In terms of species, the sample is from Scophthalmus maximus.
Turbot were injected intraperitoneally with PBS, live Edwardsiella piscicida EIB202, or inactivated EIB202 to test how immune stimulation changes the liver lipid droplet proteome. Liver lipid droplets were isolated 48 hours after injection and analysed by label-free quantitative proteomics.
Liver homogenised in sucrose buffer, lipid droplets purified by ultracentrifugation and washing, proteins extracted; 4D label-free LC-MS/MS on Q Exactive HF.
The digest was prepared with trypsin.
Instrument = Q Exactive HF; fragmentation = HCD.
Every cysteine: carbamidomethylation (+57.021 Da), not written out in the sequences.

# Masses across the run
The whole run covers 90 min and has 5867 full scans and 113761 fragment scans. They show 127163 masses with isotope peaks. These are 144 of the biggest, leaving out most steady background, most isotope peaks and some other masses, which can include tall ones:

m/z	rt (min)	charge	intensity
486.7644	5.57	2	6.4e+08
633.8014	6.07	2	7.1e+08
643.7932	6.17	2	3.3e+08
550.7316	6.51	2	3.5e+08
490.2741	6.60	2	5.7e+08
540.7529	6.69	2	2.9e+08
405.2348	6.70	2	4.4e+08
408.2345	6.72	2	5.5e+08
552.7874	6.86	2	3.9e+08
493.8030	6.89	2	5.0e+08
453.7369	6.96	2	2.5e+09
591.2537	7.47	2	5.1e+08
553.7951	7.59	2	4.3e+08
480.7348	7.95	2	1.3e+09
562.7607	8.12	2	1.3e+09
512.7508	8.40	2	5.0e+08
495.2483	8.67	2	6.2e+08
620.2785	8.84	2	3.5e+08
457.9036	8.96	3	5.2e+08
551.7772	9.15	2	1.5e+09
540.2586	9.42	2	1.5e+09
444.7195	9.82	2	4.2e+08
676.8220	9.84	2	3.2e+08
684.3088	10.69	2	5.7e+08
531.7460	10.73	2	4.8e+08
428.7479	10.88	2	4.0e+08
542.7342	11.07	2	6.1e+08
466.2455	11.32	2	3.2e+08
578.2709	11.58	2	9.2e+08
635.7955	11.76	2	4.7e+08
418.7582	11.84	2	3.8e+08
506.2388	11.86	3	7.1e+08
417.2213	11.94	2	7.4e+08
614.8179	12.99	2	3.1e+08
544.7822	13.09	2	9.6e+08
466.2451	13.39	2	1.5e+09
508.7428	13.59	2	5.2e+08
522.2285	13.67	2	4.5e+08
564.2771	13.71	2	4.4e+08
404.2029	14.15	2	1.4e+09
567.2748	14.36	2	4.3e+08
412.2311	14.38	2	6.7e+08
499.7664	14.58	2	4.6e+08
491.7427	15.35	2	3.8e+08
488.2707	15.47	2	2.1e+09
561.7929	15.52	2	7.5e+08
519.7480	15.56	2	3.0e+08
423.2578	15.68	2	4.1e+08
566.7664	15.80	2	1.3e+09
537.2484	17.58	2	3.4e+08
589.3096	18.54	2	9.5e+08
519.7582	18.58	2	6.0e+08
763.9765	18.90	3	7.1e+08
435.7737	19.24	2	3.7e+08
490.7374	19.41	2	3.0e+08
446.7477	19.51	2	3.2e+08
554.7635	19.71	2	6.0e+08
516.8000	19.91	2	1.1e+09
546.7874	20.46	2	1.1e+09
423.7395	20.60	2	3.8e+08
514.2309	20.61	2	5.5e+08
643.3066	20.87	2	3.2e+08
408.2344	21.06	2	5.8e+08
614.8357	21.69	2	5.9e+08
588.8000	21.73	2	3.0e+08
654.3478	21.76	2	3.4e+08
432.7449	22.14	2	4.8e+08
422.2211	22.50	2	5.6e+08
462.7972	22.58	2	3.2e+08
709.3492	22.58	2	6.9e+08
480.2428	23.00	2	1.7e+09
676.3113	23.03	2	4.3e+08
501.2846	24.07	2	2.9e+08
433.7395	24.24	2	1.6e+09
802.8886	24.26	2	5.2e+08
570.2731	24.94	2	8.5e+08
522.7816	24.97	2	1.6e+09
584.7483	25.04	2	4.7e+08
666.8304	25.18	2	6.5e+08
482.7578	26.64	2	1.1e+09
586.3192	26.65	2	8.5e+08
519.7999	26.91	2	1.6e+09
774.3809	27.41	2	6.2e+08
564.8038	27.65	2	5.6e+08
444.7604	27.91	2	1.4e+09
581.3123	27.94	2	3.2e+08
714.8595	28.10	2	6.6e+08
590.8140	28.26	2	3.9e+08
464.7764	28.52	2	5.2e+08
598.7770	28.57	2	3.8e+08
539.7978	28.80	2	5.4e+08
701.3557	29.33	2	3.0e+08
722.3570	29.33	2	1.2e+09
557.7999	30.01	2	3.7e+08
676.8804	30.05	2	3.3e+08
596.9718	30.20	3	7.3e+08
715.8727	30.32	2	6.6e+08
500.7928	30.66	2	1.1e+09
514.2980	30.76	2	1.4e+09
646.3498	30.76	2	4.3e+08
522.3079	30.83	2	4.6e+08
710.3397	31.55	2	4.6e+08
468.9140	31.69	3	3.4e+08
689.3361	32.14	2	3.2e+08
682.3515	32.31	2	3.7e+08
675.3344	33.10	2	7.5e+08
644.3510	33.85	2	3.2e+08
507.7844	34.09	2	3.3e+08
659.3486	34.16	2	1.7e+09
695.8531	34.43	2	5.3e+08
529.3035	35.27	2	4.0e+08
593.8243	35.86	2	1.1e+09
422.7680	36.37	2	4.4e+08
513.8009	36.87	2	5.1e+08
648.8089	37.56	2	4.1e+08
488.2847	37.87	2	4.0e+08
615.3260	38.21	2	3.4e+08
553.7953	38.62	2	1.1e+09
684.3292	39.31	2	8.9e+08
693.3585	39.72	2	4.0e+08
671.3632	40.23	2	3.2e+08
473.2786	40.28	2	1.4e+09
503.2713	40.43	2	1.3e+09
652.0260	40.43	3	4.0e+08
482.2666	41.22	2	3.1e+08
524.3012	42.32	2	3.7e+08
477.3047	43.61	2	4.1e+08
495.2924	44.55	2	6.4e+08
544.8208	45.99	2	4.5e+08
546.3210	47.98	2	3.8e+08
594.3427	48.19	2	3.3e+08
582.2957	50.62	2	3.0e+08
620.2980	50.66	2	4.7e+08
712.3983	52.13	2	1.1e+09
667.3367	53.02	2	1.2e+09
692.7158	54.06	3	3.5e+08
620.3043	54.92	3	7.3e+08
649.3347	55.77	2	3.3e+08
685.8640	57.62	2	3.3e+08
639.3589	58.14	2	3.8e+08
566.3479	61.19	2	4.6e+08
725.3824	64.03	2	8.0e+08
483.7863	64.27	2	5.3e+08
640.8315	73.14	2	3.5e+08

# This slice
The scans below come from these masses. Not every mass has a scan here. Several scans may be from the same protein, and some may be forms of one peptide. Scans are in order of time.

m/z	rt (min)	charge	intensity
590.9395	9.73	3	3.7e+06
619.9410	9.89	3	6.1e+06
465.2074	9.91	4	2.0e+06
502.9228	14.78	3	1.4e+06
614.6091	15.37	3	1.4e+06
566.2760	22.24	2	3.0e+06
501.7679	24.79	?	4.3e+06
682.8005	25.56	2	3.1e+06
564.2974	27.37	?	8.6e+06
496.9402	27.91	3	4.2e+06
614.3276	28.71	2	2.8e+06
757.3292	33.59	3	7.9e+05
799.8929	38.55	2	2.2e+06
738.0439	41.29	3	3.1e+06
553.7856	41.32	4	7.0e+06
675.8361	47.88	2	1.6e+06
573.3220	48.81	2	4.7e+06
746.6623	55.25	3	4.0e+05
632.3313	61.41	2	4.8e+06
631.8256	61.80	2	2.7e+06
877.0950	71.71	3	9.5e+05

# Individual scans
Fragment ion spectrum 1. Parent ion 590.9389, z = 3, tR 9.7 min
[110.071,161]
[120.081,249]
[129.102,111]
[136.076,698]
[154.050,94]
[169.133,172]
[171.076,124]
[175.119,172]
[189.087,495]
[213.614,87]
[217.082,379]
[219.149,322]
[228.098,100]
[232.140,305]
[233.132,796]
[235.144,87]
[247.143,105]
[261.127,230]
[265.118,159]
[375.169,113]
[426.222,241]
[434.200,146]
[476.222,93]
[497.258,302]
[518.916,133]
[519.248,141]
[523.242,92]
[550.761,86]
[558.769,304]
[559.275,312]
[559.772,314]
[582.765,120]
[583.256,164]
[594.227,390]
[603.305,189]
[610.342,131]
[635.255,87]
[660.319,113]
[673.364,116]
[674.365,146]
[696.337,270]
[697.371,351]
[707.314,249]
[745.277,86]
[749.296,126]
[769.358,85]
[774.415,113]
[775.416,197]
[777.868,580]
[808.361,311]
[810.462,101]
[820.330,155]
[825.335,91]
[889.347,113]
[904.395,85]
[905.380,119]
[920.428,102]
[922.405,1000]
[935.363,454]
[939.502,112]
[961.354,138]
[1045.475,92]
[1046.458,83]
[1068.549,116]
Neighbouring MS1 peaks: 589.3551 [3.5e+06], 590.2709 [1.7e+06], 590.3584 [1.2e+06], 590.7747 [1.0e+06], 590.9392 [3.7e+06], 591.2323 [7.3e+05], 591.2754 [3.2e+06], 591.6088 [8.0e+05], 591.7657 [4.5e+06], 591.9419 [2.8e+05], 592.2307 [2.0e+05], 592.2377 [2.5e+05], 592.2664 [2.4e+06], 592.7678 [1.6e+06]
Hits: {"SEYGEHEEISLAHNR": 0.99}
From: Methylmalonyl-CoA mutase, mitochondrial (SMAX5B_008164, A0A2U9CZ39)
Fragment assignments: imm(H) = 110.071, imm(Y) = 136.076, y1 = 175.119, a2 = 189.087, y3++ = 213.614, b2 = 217.082, y3 = 426.222, y4 = 497.258, y13+++ = 518.916, y13+++ M+1 = 519.248, y10++ = 603.305, y5 = 610.342, y12++ = 696.337, y6 = 697.371, y13-NH3++ = 769.358, y13++ = 777.868, y7 = 810.462, y8 = 939.502, b8 = 961.354, y9 = 1068.549

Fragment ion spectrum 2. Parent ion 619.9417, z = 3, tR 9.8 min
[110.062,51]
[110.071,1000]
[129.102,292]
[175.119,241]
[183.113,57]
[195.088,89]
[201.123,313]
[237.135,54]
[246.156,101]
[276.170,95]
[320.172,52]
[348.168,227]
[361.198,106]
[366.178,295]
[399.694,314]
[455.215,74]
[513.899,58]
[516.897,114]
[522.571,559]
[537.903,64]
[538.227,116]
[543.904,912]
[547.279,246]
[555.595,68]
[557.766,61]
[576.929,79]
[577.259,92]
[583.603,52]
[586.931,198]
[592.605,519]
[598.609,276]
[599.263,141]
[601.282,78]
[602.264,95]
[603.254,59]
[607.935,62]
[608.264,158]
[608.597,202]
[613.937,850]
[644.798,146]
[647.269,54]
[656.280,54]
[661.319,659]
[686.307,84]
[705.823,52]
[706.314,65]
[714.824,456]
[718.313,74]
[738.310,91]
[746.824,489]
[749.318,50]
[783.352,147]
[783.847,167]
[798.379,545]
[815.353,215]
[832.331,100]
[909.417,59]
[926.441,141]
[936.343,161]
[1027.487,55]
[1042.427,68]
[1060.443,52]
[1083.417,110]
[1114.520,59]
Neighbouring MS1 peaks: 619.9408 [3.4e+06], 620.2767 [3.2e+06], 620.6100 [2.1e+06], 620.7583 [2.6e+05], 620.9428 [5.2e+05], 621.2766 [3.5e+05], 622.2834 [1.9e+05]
Hits: {"EVHGM[Oxidation]SSSTQHNWWR": 0.99}
From: Putative stromal cell-derived factor 2-like protein 1 (sdf2l1, A0A2U9BSZ7)
Fragment assignments: imm(H) = 110.071, y1 = 175.119, internal HG = 195.088, a2 = 201.123, internal VH = 237.135, b3-H2O = 348.168, y2 = 361.198, b3 = 366.178, y5++ = 399.694, y6-NH3++ = 455.215, y13+++ = 543.904, y3 = 547.279, y8++ = 557.766, y14+++ = 576.929, y14+++ M+1 = 577.259, parent-CH4SO+++ = 598.609, y9++ = 601.282, parent-H2O+++ = 613.937, y10++ = 644.798, b12-H2O++ = 647.269, b12++ = 656.280, y4 = 661.319, y12-CH4SO++ = 714.824, y11++ = 718.313, y12-NH3++ = 738.310, y12++ = 746.824, b13++ = 749.318, y13-CH4SO++ = 783.352, y13-CH4SO++ M+1 = 783.847, y5 = 798.379, y13++ = 815.353, y6-NH3 = 909.417, y6 = 926.441, y7 = 1027.487, b10-H2O = 1042.427, b10 = 1060.443, y8 = 1114.520

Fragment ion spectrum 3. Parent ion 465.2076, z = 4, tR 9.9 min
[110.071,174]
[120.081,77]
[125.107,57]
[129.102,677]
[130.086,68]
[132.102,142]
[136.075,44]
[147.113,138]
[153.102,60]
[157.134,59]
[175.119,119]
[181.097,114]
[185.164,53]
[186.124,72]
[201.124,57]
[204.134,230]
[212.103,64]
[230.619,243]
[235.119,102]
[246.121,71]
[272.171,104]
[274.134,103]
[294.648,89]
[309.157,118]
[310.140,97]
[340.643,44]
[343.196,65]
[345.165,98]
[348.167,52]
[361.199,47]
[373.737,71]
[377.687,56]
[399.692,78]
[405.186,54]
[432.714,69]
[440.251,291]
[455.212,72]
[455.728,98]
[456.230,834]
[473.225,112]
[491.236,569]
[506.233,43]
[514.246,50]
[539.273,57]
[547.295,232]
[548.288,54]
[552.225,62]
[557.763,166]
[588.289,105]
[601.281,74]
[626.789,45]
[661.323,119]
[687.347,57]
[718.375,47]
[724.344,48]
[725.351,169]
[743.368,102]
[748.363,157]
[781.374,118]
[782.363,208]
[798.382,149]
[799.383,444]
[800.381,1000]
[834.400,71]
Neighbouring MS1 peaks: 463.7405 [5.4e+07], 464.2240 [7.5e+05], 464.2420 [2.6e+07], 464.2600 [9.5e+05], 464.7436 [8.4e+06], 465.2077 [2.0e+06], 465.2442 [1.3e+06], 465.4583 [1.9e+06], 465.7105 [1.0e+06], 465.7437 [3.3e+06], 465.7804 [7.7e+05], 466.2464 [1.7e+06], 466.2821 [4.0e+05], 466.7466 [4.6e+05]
Same neutral mass as scan 2, at another charge and at about the same time. Shared peaks include scan 2's y1, y2, y4, y5, y5++, y8++ and y9++.
Hits: {"EVHGM[Oxidation]SSSTQHNWWR": 0.90}
From: Putative stromal cell-derived factor 2-like protein 1 (sdf2l1, A0A2U9BSZ7)
Fragment assignments: imm(H) = 110.071, y1 = 175.119, a2 = 201.124, b4++ = 212.103, b3-H2O = 348.167, y2 = 361.199, y5++ = 399.692, b4-H2O = 405.186, y6-NH3++ = 455.212, b5-CH4SO = 506.233, y7++ = 514.246, b5-H2O = 552.225, y8++ = 557.763, y9++ = 601.281, y4 = 661.323, y5 = 798.382
Further peaks fit a co-eluting peptide: HPQQPPNI [z=2] - y1 = 132.102, b2 = 235.119, y3 = 343.196, y4 = 440.251, b4 = 491.236, b5 = 588.289, b7 = 799.383

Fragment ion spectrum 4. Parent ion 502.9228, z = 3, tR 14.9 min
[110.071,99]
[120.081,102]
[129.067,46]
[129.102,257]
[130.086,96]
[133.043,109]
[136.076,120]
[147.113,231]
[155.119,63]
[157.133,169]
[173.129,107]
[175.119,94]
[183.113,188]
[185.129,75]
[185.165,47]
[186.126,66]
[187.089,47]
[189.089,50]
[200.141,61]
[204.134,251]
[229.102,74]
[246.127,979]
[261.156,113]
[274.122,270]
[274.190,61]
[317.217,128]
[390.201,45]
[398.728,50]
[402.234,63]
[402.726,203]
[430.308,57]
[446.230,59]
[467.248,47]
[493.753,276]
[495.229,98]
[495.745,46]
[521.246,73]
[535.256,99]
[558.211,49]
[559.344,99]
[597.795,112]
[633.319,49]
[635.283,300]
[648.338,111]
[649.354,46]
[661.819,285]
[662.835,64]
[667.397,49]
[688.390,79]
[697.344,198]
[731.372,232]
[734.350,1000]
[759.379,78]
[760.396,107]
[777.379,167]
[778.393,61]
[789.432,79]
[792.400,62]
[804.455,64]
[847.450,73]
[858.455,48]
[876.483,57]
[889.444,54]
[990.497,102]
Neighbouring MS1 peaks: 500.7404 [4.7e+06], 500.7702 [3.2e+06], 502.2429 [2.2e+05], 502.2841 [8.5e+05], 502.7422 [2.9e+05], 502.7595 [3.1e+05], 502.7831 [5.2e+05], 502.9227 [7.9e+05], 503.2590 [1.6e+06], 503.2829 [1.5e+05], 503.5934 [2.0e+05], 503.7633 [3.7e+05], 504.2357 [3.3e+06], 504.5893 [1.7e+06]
Hits: {"LAGAGFTEDKDNIR": 0.99}
From: Protein-serine O-palmitoleoyltransferase porcupine-like (LOC118316990, A0A8D3DQC1)
Fragment assignments: imm(F) = 120.081, a2 = 157.133, y1 = 175.119, b2 = 185.129, b10++ = 495.745, y10++ = 597.795, y11++ = 633.319, y12++ = 661.819, y13++ = 697.344, y6 = 760.396, y7 = 889.444, b10 = 990.497

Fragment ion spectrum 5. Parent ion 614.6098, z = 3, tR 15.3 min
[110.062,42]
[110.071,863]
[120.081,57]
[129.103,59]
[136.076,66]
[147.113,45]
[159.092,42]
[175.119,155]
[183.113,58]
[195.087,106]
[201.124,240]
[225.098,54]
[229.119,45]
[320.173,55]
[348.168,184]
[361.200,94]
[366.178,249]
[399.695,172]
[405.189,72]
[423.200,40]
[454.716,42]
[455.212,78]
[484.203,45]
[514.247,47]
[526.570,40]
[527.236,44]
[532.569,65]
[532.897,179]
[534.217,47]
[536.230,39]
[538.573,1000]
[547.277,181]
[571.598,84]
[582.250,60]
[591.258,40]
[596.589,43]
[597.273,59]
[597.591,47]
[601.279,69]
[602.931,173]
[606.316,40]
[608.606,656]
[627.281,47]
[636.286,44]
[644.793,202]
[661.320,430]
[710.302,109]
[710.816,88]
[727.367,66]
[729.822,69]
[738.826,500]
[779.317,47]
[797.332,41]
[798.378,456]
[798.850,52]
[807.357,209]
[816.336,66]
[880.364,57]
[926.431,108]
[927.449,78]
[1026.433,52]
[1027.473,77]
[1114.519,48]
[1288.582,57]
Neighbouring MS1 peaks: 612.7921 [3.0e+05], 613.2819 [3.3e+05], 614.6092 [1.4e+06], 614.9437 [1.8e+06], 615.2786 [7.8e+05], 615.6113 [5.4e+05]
Relative to scan 3, the neutral mass is about 15.99 Da lighter. Shared peaks include that scan's y1, y2, y4, y5, y5++, y7++ and y9++.
Hits: {"EVHGMSSSTQHNWWR": 0.99}
From: Putative stromal cell-derived factor 2-like protein 1 (sdf2l1, A0A2U9BSZ7)
Fragment assignments: imm(H) = 110.071, imm(W) = 159.092, y1 = 175.119, internal HG = 195.087, a2 = 201.124, b2 = 229.119, b3-H2O = 348.168, y2 = 361.200, b3 = 366.178, y5++ = 399.695, b4-H2O = 405.189, b4 = 423.200, y6-NH3++ = 455.212, y7++ = 514.247, b5-H2O = 536.230, y13+++ = 538.573, y3 = 547.277, y14+++ = 571.598, b11-H2O++ = 582.250, b11++ = 591.258, y9++ = 601.279, parent-H2O+++ = 608.606, y10-NH3++ = 636.286, y10++ = 644.793, y4 = 661.320, y12-H2O++ = 729.822, y12++ = 738.826, b8-H2O = 797.332, y5 = 798.378, y13-NH3++ = 798.850, y13++ = 807.357, y6 = 926.431, b10-H2O = 1026.433, y7 = 1027.473, y8 = 1114.519, y10 = 1288.582

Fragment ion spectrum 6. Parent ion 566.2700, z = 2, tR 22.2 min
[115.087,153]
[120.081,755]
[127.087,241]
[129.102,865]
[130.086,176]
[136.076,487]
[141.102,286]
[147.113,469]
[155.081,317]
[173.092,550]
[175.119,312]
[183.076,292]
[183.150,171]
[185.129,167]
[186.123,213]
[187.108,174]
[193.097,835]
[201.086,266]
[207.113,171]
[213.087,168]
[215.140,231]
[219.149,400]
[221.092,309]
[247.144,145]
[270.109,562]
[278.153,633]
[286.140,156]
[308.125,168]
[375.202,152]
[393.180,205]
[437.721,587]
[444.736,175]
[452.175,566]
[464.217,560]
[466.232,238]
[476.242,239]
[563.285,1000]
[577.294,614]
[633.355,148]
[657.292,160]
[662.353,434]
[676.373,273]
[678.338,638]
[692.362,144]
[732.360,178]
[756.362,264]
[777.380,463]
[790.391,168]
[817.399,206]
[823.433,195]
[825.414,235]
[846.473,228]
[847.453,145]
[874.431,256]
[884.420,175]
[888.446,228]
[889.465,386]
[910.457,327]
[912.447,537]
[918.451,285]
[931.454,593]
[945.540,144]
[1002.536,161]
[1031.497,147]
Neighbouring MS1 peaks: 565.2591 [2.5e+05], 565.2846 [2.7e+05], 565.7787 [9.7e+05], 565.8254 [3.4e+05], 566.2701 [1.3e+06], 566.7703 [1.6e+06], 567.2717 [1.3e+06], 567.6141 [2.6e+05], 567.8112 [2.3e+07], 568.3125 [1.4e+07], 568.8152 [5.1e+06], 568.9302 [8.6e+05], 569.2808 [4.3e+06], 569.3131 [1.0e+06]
Hits: {"EAGPDVVADMK": 0.99}
From: LIM homeobox transcription factor 1-beta (F2P81_013584, A0A6A4SMV4)
Fragment assignments: y1-H2O = 129.102, y1-NH3 = 130.086, y1 = 147.113, a2 = 173.092, b2-H2O = 183.076, b2 = 201.086, internal GPD = 270.109, y2 = 278.153, internal VAD = 286.140, y3 = 393.180, y8++ = 437.721, b5-H2O = 452.175, y4 = 464.217, y9++ = 466.232, y5 = 563.285, y6 = 662.353, y7 = 777.380, y8 = 874.431, y9 = 931.454
Further peaks fit a co-eluting peptide: GYSFVTTAER [z=2] - y1 = 175.119, b2 = 221.092, b3 = 308.125, y5 = 577.294, y7 = 823.433, y8 = 910.457

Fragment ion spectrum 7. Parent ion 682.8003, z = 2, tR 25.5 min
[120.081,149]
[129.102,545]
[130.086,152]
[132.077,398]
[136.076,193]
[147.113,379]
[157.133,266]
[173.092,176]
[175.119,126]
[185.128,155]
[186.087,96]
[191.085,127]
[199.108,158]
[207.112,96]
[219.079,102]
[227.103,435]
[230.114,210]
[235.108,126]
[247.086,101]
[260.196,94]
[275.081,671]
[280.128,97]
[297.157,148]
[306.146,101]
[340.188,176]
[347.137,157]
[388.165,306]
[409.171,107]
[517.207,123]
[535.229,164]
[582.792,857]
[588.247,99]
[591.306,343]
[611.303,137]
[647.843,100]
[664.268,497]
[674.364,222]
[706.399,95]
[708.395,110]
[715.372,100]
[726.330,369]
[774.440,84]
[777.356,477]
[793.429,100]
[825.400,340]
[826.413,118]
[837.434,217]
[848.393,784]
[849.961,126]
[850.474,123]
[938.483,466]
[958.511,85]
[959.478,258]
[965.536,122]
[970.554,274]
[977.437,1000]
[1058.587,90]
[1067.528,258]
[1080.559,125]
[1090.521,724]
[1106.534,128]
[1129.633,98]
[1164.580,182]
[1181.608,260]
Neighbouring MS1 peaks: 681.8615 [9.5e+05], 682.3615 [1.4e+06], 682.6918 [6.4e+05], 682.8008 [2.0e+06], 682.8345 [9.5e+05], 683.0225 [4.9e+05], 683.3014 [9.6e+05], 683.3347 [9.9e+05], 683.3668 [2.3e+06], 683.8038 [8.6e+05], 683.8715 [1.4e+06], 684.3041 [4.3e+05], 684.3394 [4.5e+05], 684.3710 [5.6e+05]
Hits: {"NCLEAIEECAR": 0.99}
From: Methylmalonyl-CoA mutase, mitochondrial (SMAX5B_008164, A0A2U9CZ39)
Fragment assignments: y1 = 175.119, a2 = 247.086, b2 = 275.081, b3 = 388.165, b4 = 517.207, y4 = 535.229, b5 = 588.247, y5 = 664.268, y6 = 777.356, y7 = 848.393, y8 = 977.437, y9 = 1090.521
Further peaks fit a co-eluting peptide: ALTDKETAEFLK [z=2] - y1 = 147.113, b2 = 185.128, y2 = 260.196, y6 = 708.395, y7 = 837.434, y8 = 965.536, y9 = 1080.559, b10 = 1106.534, y10 = 1181.608

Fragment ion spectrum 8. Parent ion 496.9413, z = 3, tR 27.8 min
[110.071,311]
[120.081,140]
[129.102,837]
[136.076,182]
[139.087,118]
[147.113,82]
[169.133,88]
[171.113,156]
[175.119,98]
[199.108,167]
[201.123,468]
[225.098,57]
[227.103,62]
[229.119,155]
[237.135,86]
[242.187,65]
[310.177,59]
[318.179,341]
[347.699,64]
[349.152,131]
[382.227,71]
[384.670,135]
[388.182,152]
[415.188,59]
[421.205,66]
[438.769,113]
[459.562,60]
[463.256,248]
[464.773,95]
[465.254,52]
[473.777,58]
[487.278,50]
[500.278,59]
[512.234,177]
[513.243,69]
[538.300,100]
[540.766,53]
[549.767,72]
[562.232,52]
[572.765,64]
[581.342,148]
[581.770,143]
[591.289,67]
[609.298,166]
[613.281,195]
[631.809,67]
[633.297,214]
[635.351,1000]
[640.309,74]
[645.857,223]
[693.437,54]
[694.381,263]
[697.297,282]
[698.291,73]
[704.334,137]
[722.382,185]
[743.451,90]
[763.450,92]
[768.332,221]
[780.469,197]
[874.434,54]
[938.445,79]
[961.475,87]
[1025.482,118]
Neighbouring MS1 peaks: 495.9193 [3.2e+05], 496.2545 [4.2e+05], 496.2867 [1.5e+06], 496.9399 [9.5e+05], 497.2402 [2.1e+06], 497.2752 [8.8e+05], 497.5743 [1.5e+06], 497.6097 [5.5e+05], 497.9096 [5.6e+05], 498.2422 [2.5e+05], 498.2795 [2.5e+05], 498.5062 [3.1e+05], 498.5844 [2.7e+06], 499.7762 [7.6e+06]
Hits: {"TPEGIDIKPVYTR": 0.99}
From: Methylmalonyl-CoA mutase, mitochondrial (SMAX5B_008164, A0A2U9CZ39)
Fragment assignments: imm(Y) = 136.076, a2 = 171.113, y1 = 175.119, b2 = 199.108, y5++ = 318.179, y6++ = 382.227, y7++ = 438.769, y12+++ = 463.256, y8-H2O++ = 487.278, internal PEGID = 512.234, y4 = 538.300, b6 = 613.281, y5 = 635.351, y11++ = 645.857, y12++ = 694.381, y6 = 763.450

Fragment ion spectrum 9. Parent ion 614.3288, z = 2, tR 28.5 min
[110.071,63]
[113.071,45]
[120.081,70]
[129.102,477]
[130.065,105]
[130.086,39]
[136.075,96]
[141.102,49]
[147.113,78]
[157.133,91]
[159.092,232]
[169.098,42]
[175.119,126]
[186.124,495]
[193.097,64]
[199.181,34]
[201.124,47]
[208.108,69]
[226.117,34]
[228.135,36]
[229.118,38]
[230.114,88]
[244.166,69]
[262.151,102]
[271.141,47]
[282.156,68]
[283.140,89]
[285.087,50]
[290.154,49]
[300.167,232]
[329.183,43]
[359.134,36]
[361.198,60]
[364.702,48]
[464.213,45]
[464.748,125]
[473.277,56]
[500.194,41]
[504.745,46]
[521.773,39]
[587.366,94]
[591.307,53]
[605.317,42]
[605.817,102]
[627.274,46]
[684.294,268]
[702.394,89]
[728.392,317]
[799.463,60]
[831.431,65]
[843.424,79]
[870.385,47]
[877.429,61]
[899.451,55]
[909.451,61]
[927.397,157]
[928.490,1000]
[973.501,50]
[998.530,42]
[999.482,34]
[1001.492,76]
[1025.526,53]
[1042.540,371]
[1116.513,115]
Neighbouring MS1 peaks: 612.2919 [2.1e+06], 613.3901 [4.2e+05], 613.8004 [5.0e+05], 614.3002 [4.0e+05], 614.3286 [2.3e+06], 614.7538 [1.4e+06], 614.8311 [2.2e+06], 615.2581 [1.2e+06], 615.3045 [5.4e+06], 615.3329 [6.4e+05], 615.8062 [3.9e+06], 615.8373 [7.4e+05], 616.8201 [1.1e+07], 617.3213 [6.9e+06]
Hits: {"GKNPEDLIWR": 0.99}
From: Methylmalonyl-CoA mutase, mitochondrial (SMAX5B_008164, A0A2U9CZ39)
Fragment assignments: imm(W) = 159.092, b2-NH3 = 169.098, y1 = 175.119, b2 = 186.124, internal DL-CO = 201.124, internal DL = 229.118, b3-H2O = 282.156, b3-NH3 = 283.140, b3 = 300.167, y2 = 361.198, y7++ = 464.748, y8++ = 521.773, y4 = 587.366, parent-H2O++ = 605.317, parent-NH3++ = 605.817, y5 = 702.394, y6 = 831.431, y7 = 928.490, y8 = 1042.540

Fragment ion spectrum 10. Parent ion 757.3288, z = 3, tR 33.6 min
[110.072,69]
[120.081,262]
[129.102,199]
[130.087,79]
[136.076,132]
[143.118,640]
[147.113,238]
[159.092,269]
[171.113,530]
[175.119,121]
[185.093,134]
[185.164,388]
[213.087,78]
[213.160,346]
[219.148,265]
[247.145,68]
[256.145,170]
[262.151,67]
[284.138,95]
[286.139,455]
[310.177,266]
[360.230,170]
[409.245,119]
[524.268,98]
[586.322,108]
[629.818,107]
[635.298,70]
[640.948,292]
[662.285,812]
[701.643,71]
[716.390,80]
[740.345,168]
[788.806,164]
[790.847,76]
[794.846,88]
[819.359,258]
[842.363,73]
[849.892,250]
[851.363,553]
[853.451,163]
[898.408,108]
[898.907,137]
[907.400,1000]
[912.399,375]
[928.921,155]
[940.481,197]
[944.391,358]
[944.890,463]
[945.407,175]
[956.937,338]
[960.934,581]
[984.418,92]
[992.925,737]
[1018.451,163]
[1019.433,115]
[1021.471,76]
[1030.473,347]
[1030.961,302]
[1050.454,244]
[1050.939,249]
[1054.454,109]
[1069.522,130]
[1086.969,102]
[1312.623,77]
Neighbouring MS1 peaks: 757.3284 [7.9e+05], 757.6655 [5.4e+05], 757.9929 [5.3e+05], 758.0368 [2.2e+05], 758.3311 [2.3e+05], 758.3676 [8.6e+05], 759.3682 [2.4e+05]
Hits: {"VADPWGGSHM[Oxidation]M[Oxidation]ESLTDDVYK": 0.99}
From: Methylmalonyl-CoA mutase, mitochondrial (SMAX5B_008164, A0A2U9CZ39)
Fragment assignments: imm(H) = 110.072, y1-H2O = 129.102, y1-NH3 = 130.087, imm(Y) = 136.076, a2 = 143.118, y1 = 147.113, imm(W) = 159.092, b2 = 171.113, internal DP-CO = 185.093, internal DP = 213.087, internal PW-CO = 256.145, internal PW = 284.138, b3 = 286.139, y2 = 310.177, y3 = 409.245, y4 = 524.268, y17+++ = 662.285, y6 = 740.345, y15-CH4SO++ = 819.359, y15-H2O++ = 842.363, y15++ = 851.363, b9 = 907.400, y16-CH4SO++ = 912.399, y16++ = 944.391, y16++ M+1 = 944.890, y17-NH3++ = 984.418, y17++ = 992.925, y18++ = 1050.454, b10 = 1054.454, y9 = 1069.522

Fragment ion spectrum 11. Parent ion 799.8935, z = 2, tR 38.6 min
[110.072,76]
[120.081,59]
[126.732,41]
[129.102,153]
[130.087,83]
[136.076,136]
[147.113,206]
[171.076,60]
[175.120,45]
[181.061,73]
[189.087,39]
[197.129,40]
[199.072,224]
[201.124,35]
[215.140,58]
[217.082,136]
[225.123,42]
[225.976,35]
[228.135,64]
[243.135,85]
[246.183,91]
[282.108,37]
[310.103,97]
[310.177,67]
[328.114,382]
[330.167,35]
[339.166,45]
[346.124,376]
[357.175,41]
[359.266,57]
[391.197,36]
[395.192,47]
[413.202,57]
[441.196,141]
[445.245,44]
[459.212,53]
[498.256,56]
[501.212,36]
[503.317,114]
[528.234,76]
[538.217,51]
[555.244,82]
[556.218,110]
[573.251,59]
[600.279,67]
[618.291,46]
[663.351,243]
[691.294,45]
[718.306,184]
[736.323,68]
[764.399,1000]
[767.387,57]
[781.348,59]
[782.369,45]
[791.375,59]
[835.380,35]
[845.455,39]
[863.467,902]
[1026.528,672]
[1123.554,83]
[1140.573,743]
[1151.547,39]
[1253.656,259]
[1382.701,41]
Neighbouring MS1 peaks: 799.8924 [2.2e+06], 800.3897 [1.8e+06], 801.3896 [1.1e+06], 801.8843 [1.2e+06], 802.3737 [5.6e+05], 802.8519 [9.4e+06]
Hits: {"ESELNYVTCGSLVK": 0.99}
From: Putative stromal cell-derived factor 2-like protein 1 (sdf2l1, A0A2U9BSZ7)
Fragment assignments: y1-H2O = 129.102, y1-NH3 = 130.087, imm(Y) = 136.076, y1 = 147.113, a2 = 189.087, b2-H2O = 199.072, internal VT = 201.124, internal EL-CO = 215.140, b2 = 217.082, internal EL-H2O = 225.123, internal LN = 228.135, internal EL = 243.135, y2 = 246.183, b3-H2O = 328.114, internal SEL = 330.167, internal ELN-H2O = 339.166, b3 = 346.124, internal ELN = 357.175, y3 = 359.266, internal LNY = 391.197, b4-H2O = 441.196, b4 = 459.212, y5 = 503.317, b5-H2O = 555.244, b5 = 573.251, y6 = 663.351, b6-H2O = 718.306, b6 = 736.323, y7 = 764.399, parent-NH3++ = 791.375, b7 = 835.380, y8-H2O = 845.455, y8 = 863.467, y9 = 1026.528, y10-NH3 = 1123.554, y10 = 1140.573, y11 = 1253.656, y12 = 1382.701

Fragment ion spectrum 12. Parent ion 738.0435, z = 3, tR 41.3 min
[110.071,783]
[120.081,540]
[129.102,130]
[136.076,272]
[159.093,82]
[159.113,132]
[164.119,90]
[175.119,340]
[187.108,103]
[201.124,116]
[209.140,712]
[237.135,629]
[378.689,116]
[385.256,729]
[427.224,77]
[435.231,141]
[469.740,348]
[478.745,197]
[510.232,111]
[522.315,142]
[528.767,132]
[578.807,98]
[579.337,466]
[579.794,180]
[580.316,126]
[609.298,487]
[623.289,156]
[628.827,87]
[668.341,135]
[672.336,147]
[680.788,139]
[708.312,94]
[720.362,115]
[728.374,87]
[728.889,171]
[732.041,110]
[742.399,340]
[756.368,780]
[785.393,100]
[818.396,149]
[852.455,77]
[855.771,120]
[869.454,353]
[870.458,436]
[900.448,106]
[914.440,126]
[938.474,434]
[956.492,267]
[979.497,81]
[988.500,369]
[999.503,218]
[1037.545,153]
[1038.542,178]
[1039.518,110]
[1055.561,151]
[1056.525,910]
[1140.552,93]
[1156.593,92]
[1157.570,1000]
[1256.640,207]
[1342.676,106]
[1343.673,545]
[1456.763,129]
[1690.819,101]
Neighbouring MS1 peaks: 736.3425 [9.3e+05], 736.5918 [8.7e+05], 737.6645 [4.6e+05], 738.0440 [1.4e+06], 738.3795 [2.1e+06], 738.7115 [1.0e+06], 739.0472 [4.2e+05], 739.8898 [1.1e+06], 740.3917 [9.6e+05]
Hits: {"HVGTDVFLSVTGEQYGHPIR": 0.99}
From: Putative stromal cell-derived factor 2-like protein 1 (sdf2l1, A0A2U9BSZ7)
Fragment assignments: imm(H) = 110.071, imm(F) = 120.081, imm(Y) = 136.076, internal SV-CO = 159.113, y1 = 175.119, internal SV = 187.108, internal LS = 201.124, a2 = 209.140, b2 = 237.135, b7++ = 378.689, y3 = 385.256, y7-NH3++ = 427.224, b8++ = 435.231, b9-H2O++ = 469.740, b9++ = 478.745, b5 = 510.232, y4 = 522.315, y9++ = 528.767, b11++ = 578.807, y5 = 579.337, b6 = 609.298, y11++ = 628.827, y12++ = 672.336, y13-NH3++ = 720.362, a7 = 728.374, y13++ = 728.889, parent-H2O+++ = 732.041, y6 = 742.399, b7 = 756.368, b8 = 869.454, y7 = 870.458, y16-H2O++ = 900.448, b17++ = 914.440, b9-H2O = 938.474, b9 = 956.492, y18-H2O++ = 979.497, y18++ = 988.500, y8 = 999.503, b10-H2O = 1037.545, b10-H2O M+1 = 1038.542, b10 = 1055.561, y9 = 1056.525, y10-NH3 = 1140.552, b11 = 1156.593, y10 = 1157.570, y11 = 1256.640, b13 = 1342.676, y12 = 1343.673, y13 = 1456.763, b16 = 1690.819

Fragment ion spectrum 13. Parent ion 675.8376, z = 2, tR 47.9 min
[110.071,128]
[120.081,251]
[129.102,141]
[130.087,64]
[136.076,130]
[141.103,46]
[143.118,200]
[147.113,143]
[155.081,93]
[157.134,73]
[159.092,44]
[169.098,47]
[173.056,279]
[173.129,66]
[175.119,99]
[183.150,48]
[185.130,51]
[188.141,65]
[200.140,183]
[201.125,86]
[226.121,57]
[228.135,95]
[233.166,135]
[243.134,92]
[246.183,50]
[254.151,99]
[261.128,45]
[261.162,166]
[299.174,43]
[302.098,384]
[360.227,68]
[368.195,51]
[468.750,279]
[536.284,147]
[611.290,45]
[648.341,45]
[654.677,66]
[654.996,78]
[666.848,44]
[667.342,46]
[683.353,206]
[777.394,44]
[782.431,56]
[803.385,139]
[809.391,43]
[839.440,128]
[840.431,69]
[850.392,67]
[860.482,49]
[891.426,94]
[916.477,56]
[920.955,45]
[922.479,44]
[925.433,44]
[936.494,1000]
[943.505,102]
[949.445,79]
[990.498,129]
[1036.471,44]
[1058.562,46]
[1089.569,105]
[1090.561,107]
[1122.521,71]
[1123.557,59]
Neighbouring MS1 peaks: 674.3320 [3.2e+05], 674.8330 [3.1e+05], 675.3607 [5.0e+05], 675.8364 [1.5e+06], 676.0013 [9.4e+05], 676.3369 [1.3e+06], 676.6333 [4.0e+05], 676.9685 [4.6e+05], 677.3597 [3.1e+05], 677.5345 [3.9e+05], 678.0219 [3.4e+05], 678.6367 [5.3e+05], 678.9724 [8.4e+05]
Hits: {"GDELPGVFPYTR": 0.99}
From: Methylmalonyl-CoA mutase, mitochondrial (SMAX5B_008164, A0A2U9CZ39)
Fragment assignments: imm(F) = 120.081, imm(Y) = 136.076, internal PG = 155.081, b2 = 173.056, y1 = 175.119, internal EL = 243.134, internal PGV = 254.151, b3 = 302.098, y8++ = 468.750, y4 = 536.284, y5 = 683.353, y7 = 839.440, y8 = 936.494
Further peaks fit a co-eluting peptide: LFVVNEVCEIK [z=2] - y1 = 147.113, b2 = 261.162, b3 = 360.227, y5 = 648.341, y7 = 891.426, y8 = 990.498

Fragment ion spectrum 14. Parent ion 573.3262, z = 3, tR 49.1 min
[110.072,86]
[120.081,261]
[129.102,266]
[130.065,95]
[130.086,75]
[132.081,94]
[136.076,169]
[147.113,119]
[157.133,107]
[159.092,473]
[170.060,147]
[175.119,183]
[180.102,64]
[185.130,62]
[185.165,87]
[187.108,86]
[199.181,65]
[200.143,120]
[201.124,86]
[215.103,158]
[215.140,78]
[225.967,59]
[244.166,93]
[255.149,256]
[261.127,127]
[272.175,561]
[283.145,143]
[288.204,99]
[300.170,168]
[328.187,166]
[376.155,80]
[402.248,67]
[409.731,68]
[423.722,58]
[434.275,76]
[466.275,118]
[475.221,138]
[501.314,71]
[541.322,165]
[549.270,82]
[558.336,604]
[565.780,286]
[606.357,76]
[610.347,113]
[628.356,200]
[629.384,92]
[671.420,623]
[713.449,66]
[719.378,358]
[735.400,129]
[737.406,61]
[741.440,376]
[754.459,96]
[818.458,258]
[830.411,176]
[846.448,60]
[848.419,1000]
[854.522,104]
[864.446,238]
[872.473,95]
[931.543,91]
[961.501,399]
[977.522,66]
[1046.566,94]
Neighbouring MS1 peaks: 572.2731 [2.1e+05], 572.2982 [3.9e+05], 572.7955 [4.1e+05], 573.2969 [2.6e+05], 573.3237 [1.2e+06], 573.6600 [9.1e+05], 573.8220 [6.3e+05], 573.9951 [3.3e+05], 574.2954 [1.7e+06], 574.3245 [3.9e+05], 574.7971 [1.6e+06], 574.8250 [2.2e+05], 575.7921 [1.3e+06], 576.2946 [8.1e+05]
Hits: {"RLWATLIEESFKPK": 0.99}
From: Methylmalonyl-CoA mutase, mitochondrial (SMAX5B_008164, A0A2U9CZ39)
Fragment assignments: imm(F) = 120.081, y1-H2O = 129.102, y1-NH3 = 130.086, y1 = 147.113, imm(W) = 159.092, y2 = 244.166, b4-H2O++ = 255.149, y7-H2O++ = 423.722, y5 = 606.357, b5-H2O = 610.347, b5 = 628.356, a6 = 713.449, y6 = 735.400, b6 = 741.440, y7-H2O = 846.448, b7 = 854.522, y7 = 864.446, y8 = 977.522
Further peaks fit a co-eluting peptide: VDLM[Oxidation]LGVNLR [z=2] - y1 = 175.119, b2 = 215.103, y2 = 288.204, b3 = 328.187, y3 = 402.248, b4 = 475.221, y4 = 501.314, y5 = 558.336, y6 = 671.420, y7 = 818.458, y8 = 931.543, y9 = 1046.566

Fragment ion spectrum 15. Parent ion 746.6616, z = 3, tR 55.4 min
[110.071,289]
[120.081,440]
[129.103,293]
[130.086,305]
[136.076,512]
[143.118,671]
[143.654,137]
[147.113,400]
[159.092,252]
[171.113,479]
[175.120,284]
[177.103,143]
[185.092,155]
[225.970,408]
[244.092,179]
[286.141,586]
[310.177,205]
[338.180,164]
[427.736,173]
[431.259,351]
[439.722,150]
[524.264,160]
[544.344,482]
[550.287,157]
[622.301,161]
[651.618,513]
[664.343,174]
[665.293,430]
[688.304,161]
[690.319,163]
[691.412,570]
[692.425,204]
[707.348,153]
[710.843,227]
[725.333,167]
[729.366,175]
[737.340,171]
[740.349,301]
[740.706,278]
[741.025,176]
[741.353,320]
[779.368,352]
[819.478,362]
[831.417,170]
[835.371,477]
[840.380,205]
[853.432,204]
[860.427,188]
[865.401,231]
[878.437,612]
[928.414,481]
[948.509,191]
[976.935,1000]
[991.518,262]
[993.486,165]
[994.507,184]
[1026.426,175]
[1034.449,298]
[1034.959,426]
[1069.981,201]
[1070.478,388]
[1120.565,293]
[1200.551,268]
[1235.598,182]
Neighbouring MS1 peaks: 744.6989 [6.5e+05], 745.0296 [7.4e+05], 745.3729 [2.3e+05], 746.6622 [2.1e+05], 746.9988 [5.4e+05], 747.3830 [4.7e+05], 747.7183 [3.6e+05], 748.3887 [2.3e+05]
Compared with scan 10, the neutral mass is about 32.00 Da lighter. Shared peaks include that scan's b2, b3, y1, y2 and y6. Shifted by that mass, divided by the ion's charge: scan 10's y15++ to 835.371, y17++ to 976.935, y18++ to 1034.449.
Hits: {"VADPWGGSHMMESLTDDVYK": 0.90}
From: Methylmalonyl-CoA mutase, mitochondrial (SMAX5B_008164, A0A2U9CZ39)
Fragment assignments: imm(H) = 110.071, y1-H2O = 129.103, y1-NH3 = 130.086, imm(Y) = 136.076, a2 = 143.118, y1 = 147.113, imm(W) = 159.092, b2 = 171.113, b3 = 286.141, y2 = 310.177, y6 = 740.349, y15++ = 835.371, y7 = 853.432, y16++ = 928.414, y17++ = 976.935, y18++ = 1034.449, y18++ M+1 = 1034.959, y10 = 1200.551

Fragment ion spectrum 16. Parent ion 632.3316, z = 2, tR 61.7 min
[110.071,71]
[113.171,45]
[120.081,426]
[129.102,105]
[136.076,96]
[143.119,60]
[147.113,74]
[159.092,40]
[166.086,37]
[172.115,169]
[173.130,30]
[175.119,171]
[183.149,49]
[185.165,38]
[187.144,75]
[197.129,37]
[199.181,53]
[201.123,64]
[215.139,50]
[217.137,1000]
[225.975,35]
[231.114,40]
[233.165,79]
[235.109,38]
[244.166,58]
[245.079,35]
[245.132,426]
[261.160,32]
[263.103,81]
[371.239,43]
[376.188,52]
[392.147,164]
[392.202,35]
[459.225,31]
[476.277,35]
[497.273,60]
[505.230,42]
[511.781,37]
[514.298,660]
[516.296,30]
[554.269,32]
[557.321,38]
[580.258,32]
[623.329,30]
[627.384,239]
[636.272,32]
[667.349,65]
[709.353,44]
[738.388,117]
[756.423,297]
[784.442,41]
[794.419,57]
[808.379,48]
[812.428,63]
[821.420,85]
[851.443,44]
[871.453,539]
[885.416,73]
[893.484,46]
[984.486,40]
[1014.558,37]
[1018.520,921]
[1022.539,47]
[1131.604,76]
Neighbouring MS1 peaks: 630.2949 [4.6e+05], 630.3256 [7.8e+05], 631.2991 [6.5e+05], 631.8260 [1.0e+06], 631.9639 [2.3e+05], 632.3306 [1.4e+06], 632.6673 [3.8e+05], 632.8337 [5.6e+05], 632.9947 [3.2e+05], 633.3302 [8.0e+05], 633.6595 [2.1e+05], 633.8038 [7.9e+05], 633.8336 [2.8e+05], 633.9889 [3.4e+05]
Hits: {"MLFDEIPLER selected as M+1": 0.99}
From: Methylmalonyl-CoA mutase, mitochondrial (SMAX5B_008164, A0A2U9CZ39)
Fragment assignments: imm(F) = 120.081, y1 = 175.119, a2 = 217.137, internal LF-CO = 233.165, internal FD-CO = 235.109, internal DE = 245.079, b2 = 245.132, internal LF = 261.160, internal FD = 263.103, internal LFD = 376.188, internal FDE = 392.147, b3 = 392.202, y4-NH3 = 497.273, internal LFDE = 505.230, y4 = 514.298, y5 = 627.384, b5 = 636.272, y6 = 756.423, y7 = 871.453, y8 = 1018.520, y9 = 1131.604

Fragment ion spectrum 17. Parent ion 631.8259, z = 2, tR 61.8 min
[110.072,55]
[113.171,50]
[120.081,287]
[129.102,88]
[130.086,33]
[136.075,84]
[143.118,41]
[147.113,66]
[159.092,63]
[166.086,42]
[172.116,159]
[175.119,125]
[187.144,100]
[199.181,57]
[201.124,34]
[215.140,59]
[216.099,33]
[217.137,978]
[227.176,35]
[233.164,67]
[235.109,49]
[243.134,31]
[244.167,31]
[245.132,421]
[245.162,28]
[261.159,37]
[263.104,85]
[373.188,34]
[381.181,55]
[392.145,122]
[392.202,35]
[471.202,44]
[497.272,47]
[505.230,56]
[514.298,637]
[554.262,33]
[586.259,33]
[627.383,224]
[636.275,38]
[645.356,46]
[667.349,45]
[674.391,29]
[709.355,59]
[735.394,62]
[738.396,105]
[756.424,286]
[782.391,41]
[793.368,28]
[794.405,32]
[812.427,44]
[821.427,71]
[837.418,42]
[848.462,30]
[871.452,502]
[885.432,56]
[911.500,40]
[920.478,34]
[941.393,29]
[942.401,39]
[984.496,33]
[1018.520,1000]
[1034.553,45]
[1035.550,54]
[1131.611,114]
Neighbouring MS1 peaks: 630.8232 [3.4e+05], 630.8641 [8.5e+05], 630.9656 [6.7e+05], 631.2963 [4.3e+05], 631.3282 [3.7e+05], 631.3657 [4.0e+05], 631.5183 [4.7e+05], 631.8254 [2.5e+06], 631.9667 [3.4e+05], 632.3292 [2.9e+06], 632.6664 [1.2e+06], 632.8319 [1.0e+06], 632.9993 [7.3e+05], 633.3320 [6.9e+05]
Hits: {"MLFDEIPLER": 0.99}
From: Methylmalonyl-CoA mutase, mitochondrial (SMAX5B_008164, A0A2U9CZ39)
Fragment assignments: imm(F) = 120.081, y1 = 175.119, internal EI-CO = 215.140, a2 = 217.137, internal LF-CO = 233.164, internal FD-CO = 235.109, internal EI = 243.134, b2 = 245.132, internal LF = 261.159, internal FD = 263.104, internal FDE = 392.145, b3 = 392.202, y4-NH3 = 497.272, internal LFDE = 505.230, y4 = 514.298, y5 = 627.383, b5 = 636.275, y6 = 756.424, y7 = 871.452, y8 = 1018.520, y9 = 1131.611

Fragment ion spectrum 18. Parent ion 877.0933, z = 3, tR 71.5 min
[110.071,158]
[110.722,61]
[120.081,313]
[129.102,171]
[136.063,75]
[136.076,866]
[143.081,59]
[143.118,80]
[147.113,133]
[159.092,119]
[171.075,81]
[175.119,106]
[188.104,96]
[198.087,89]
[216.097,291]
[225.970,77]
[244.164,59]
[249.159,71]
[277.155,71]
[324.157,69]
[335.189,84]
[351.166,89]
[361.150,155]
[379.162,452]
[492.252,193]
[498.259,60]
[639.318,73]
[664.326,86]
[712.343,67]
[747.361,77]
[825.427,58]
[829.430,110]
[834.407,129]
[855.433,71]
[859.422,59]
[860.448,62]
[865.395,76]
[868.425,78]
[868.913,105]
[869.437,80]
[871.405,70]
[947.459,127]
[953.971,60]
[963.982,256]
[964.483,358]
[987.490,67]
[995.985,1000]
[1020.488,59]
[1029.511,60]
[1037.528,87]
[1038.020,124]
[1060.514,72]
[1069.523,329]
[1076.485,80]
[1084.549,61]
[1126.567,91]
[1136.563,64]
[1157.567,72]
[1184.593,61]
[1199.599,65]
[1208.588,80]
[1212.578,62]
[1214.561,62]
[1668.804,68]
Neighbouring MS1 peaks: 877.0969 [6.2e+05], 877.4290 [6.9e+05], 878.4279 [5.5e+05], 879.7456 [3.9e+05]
Hits: {"NTYIFPPEPSM[Oxidation]HAIADIFAYTSK": 0.90}
From: Methylmalonyl-CoA mutase, mitochondrial (SMAX5B_008164, A0A2U9CZ39)
Fragment assignments: imm(H) = 110.071, imm(F) = 120.081, y1-H2O = 129.102, imm(Y) = 136.076, y1 = 147.113, y3-H2O++ = 159.092, a2 = 188.104, b2-H2O = 198.087, b2 = 216.097, internal YI-CO = 249.159, internal YI = 277.155, internal PPE = 324.157, y3 = 335.189, a3 = 351.166, b3-H2O = 361.150, b3 = 379.162, b4 = 492.252, y4 = 498.259, b5 = 639.318, y7 = 829.430, y15++ = 834.407, parent-NH3+++ = 871.405, y17++ = 947.459, y18-CH4SO++ = 963.982, y18-CH4SO++ M+1 = 964.483, y18++ = 995.985, y19-H2O++ = 1060.514, y19++ = 1069.523, b15-NH3 = 1668.804

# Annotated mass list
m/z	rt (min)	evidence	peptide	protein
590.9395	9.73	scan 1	SEYGEHEEISLAHNR	Methylmalonyl-CoA mutase, mitochondrial (A0A2U9CZ39)
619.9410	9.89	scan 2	EVHGM[Oxidation]SSSTQHNWWR	sdf2l1
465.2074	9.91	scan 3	EVHGM[Oxidation]SSSTQHNWWR	sdf2l1
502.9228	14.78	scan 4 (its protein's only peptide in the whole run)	LAGAGFTEDKDNIR	Protein-serine O-palmitoleoyltransferase porcupine-like (A0A8D3DQC1) (rests on one peptide)
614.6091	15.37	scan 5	EVHGMSSSTQHNWWR	sdf2l1
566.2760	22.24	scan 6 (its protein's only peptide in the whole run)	EAGPDVVADMK	LIM homeobox transcription factor 1-beta (A0A6A4SMV4) (rests on one peptide)
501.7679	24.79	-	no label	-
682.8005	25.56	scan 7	NCLEAIEECAR	Methylmalonyl-CoA mutase, mitochondrial (A0A2U9CZ39)
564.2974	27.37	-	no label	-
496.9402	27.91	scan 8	TPEGIDIKPVYTR	Methylmalonyl-CoA mutase, mitochondrial (A0A2U9CZ39)
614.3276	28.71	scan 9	GKNPEDLIWR	Methylmalonyl-CoA mutase, mitochondrial (A0A2U9CZ39)
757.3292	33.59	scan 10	VADPWGGSHM[Oxidation]M[Oxidation]ESLTDDVYK	Methylmalonyl-CoA mutase, mitochondrial (A0A2U9CZ39)
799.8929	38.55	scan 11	ESELNYVTCGSLVK	sdf2l1
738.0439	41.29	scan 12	HVGTDVFLSVTGEQYGHPIR	sdf2l1
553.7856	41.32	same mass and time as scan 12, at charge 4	HVGTDVFLSVTGEQYGHPIR	sdf2l1
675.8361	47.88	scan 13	GDELPGVFPYTR	Methylmalonyl-CoA mutase, mitochondrial (A0A2U9CZ39)
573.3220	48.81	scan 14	RLWATLIEESFKPK	Methylmalonyl-CoA mutase, mitochondrial (A0A2U9CZ39)
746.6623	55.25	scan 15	VADPWGGSHMMESLTDDVYK	Methylmalonyl-CoA mutase, mitochondrial (A0A2U9CZ39)
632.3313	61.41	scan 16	MLFDEIPLER selected as M+1	Methylmalonyl-CoA mutase, mitochondrial (A0A2U9CZ39)
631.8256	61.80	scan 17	MLFDEIPLER	Methylmalonyl-CoA mutase, mitochondrial (A0A2U9CZ39)
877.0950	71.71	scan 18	NTYIFPPEPSM[Oxidation]HAIADIFAYTSK	Methylmalonyl-CoA mutase, mitochondrial (A0A2U9CZ39)

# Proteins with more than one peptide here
- Scans 1, 7, 8, 9, 10, 13, 14, 15, 16, 17 and 18: 9 peptides of Methylmalonyl-CoA mutase, mitochondrial (SMAX5B_008164, A0A2U9CZ39). These scans cover residues 57-79, 86-97, 176-185, 233-255, 331-344, 425-444, 536-546 and 593-607 of its 754 residues.
- Scans 2, 3, 5, 11 and 12: 3 peptides of Putative stromal cell-derived factor 2-like protein 1 (sdf2l1, A0A2U9BSZ7). These scans cover residues 27-40, 161-180 and 184-198 of its 217 residues.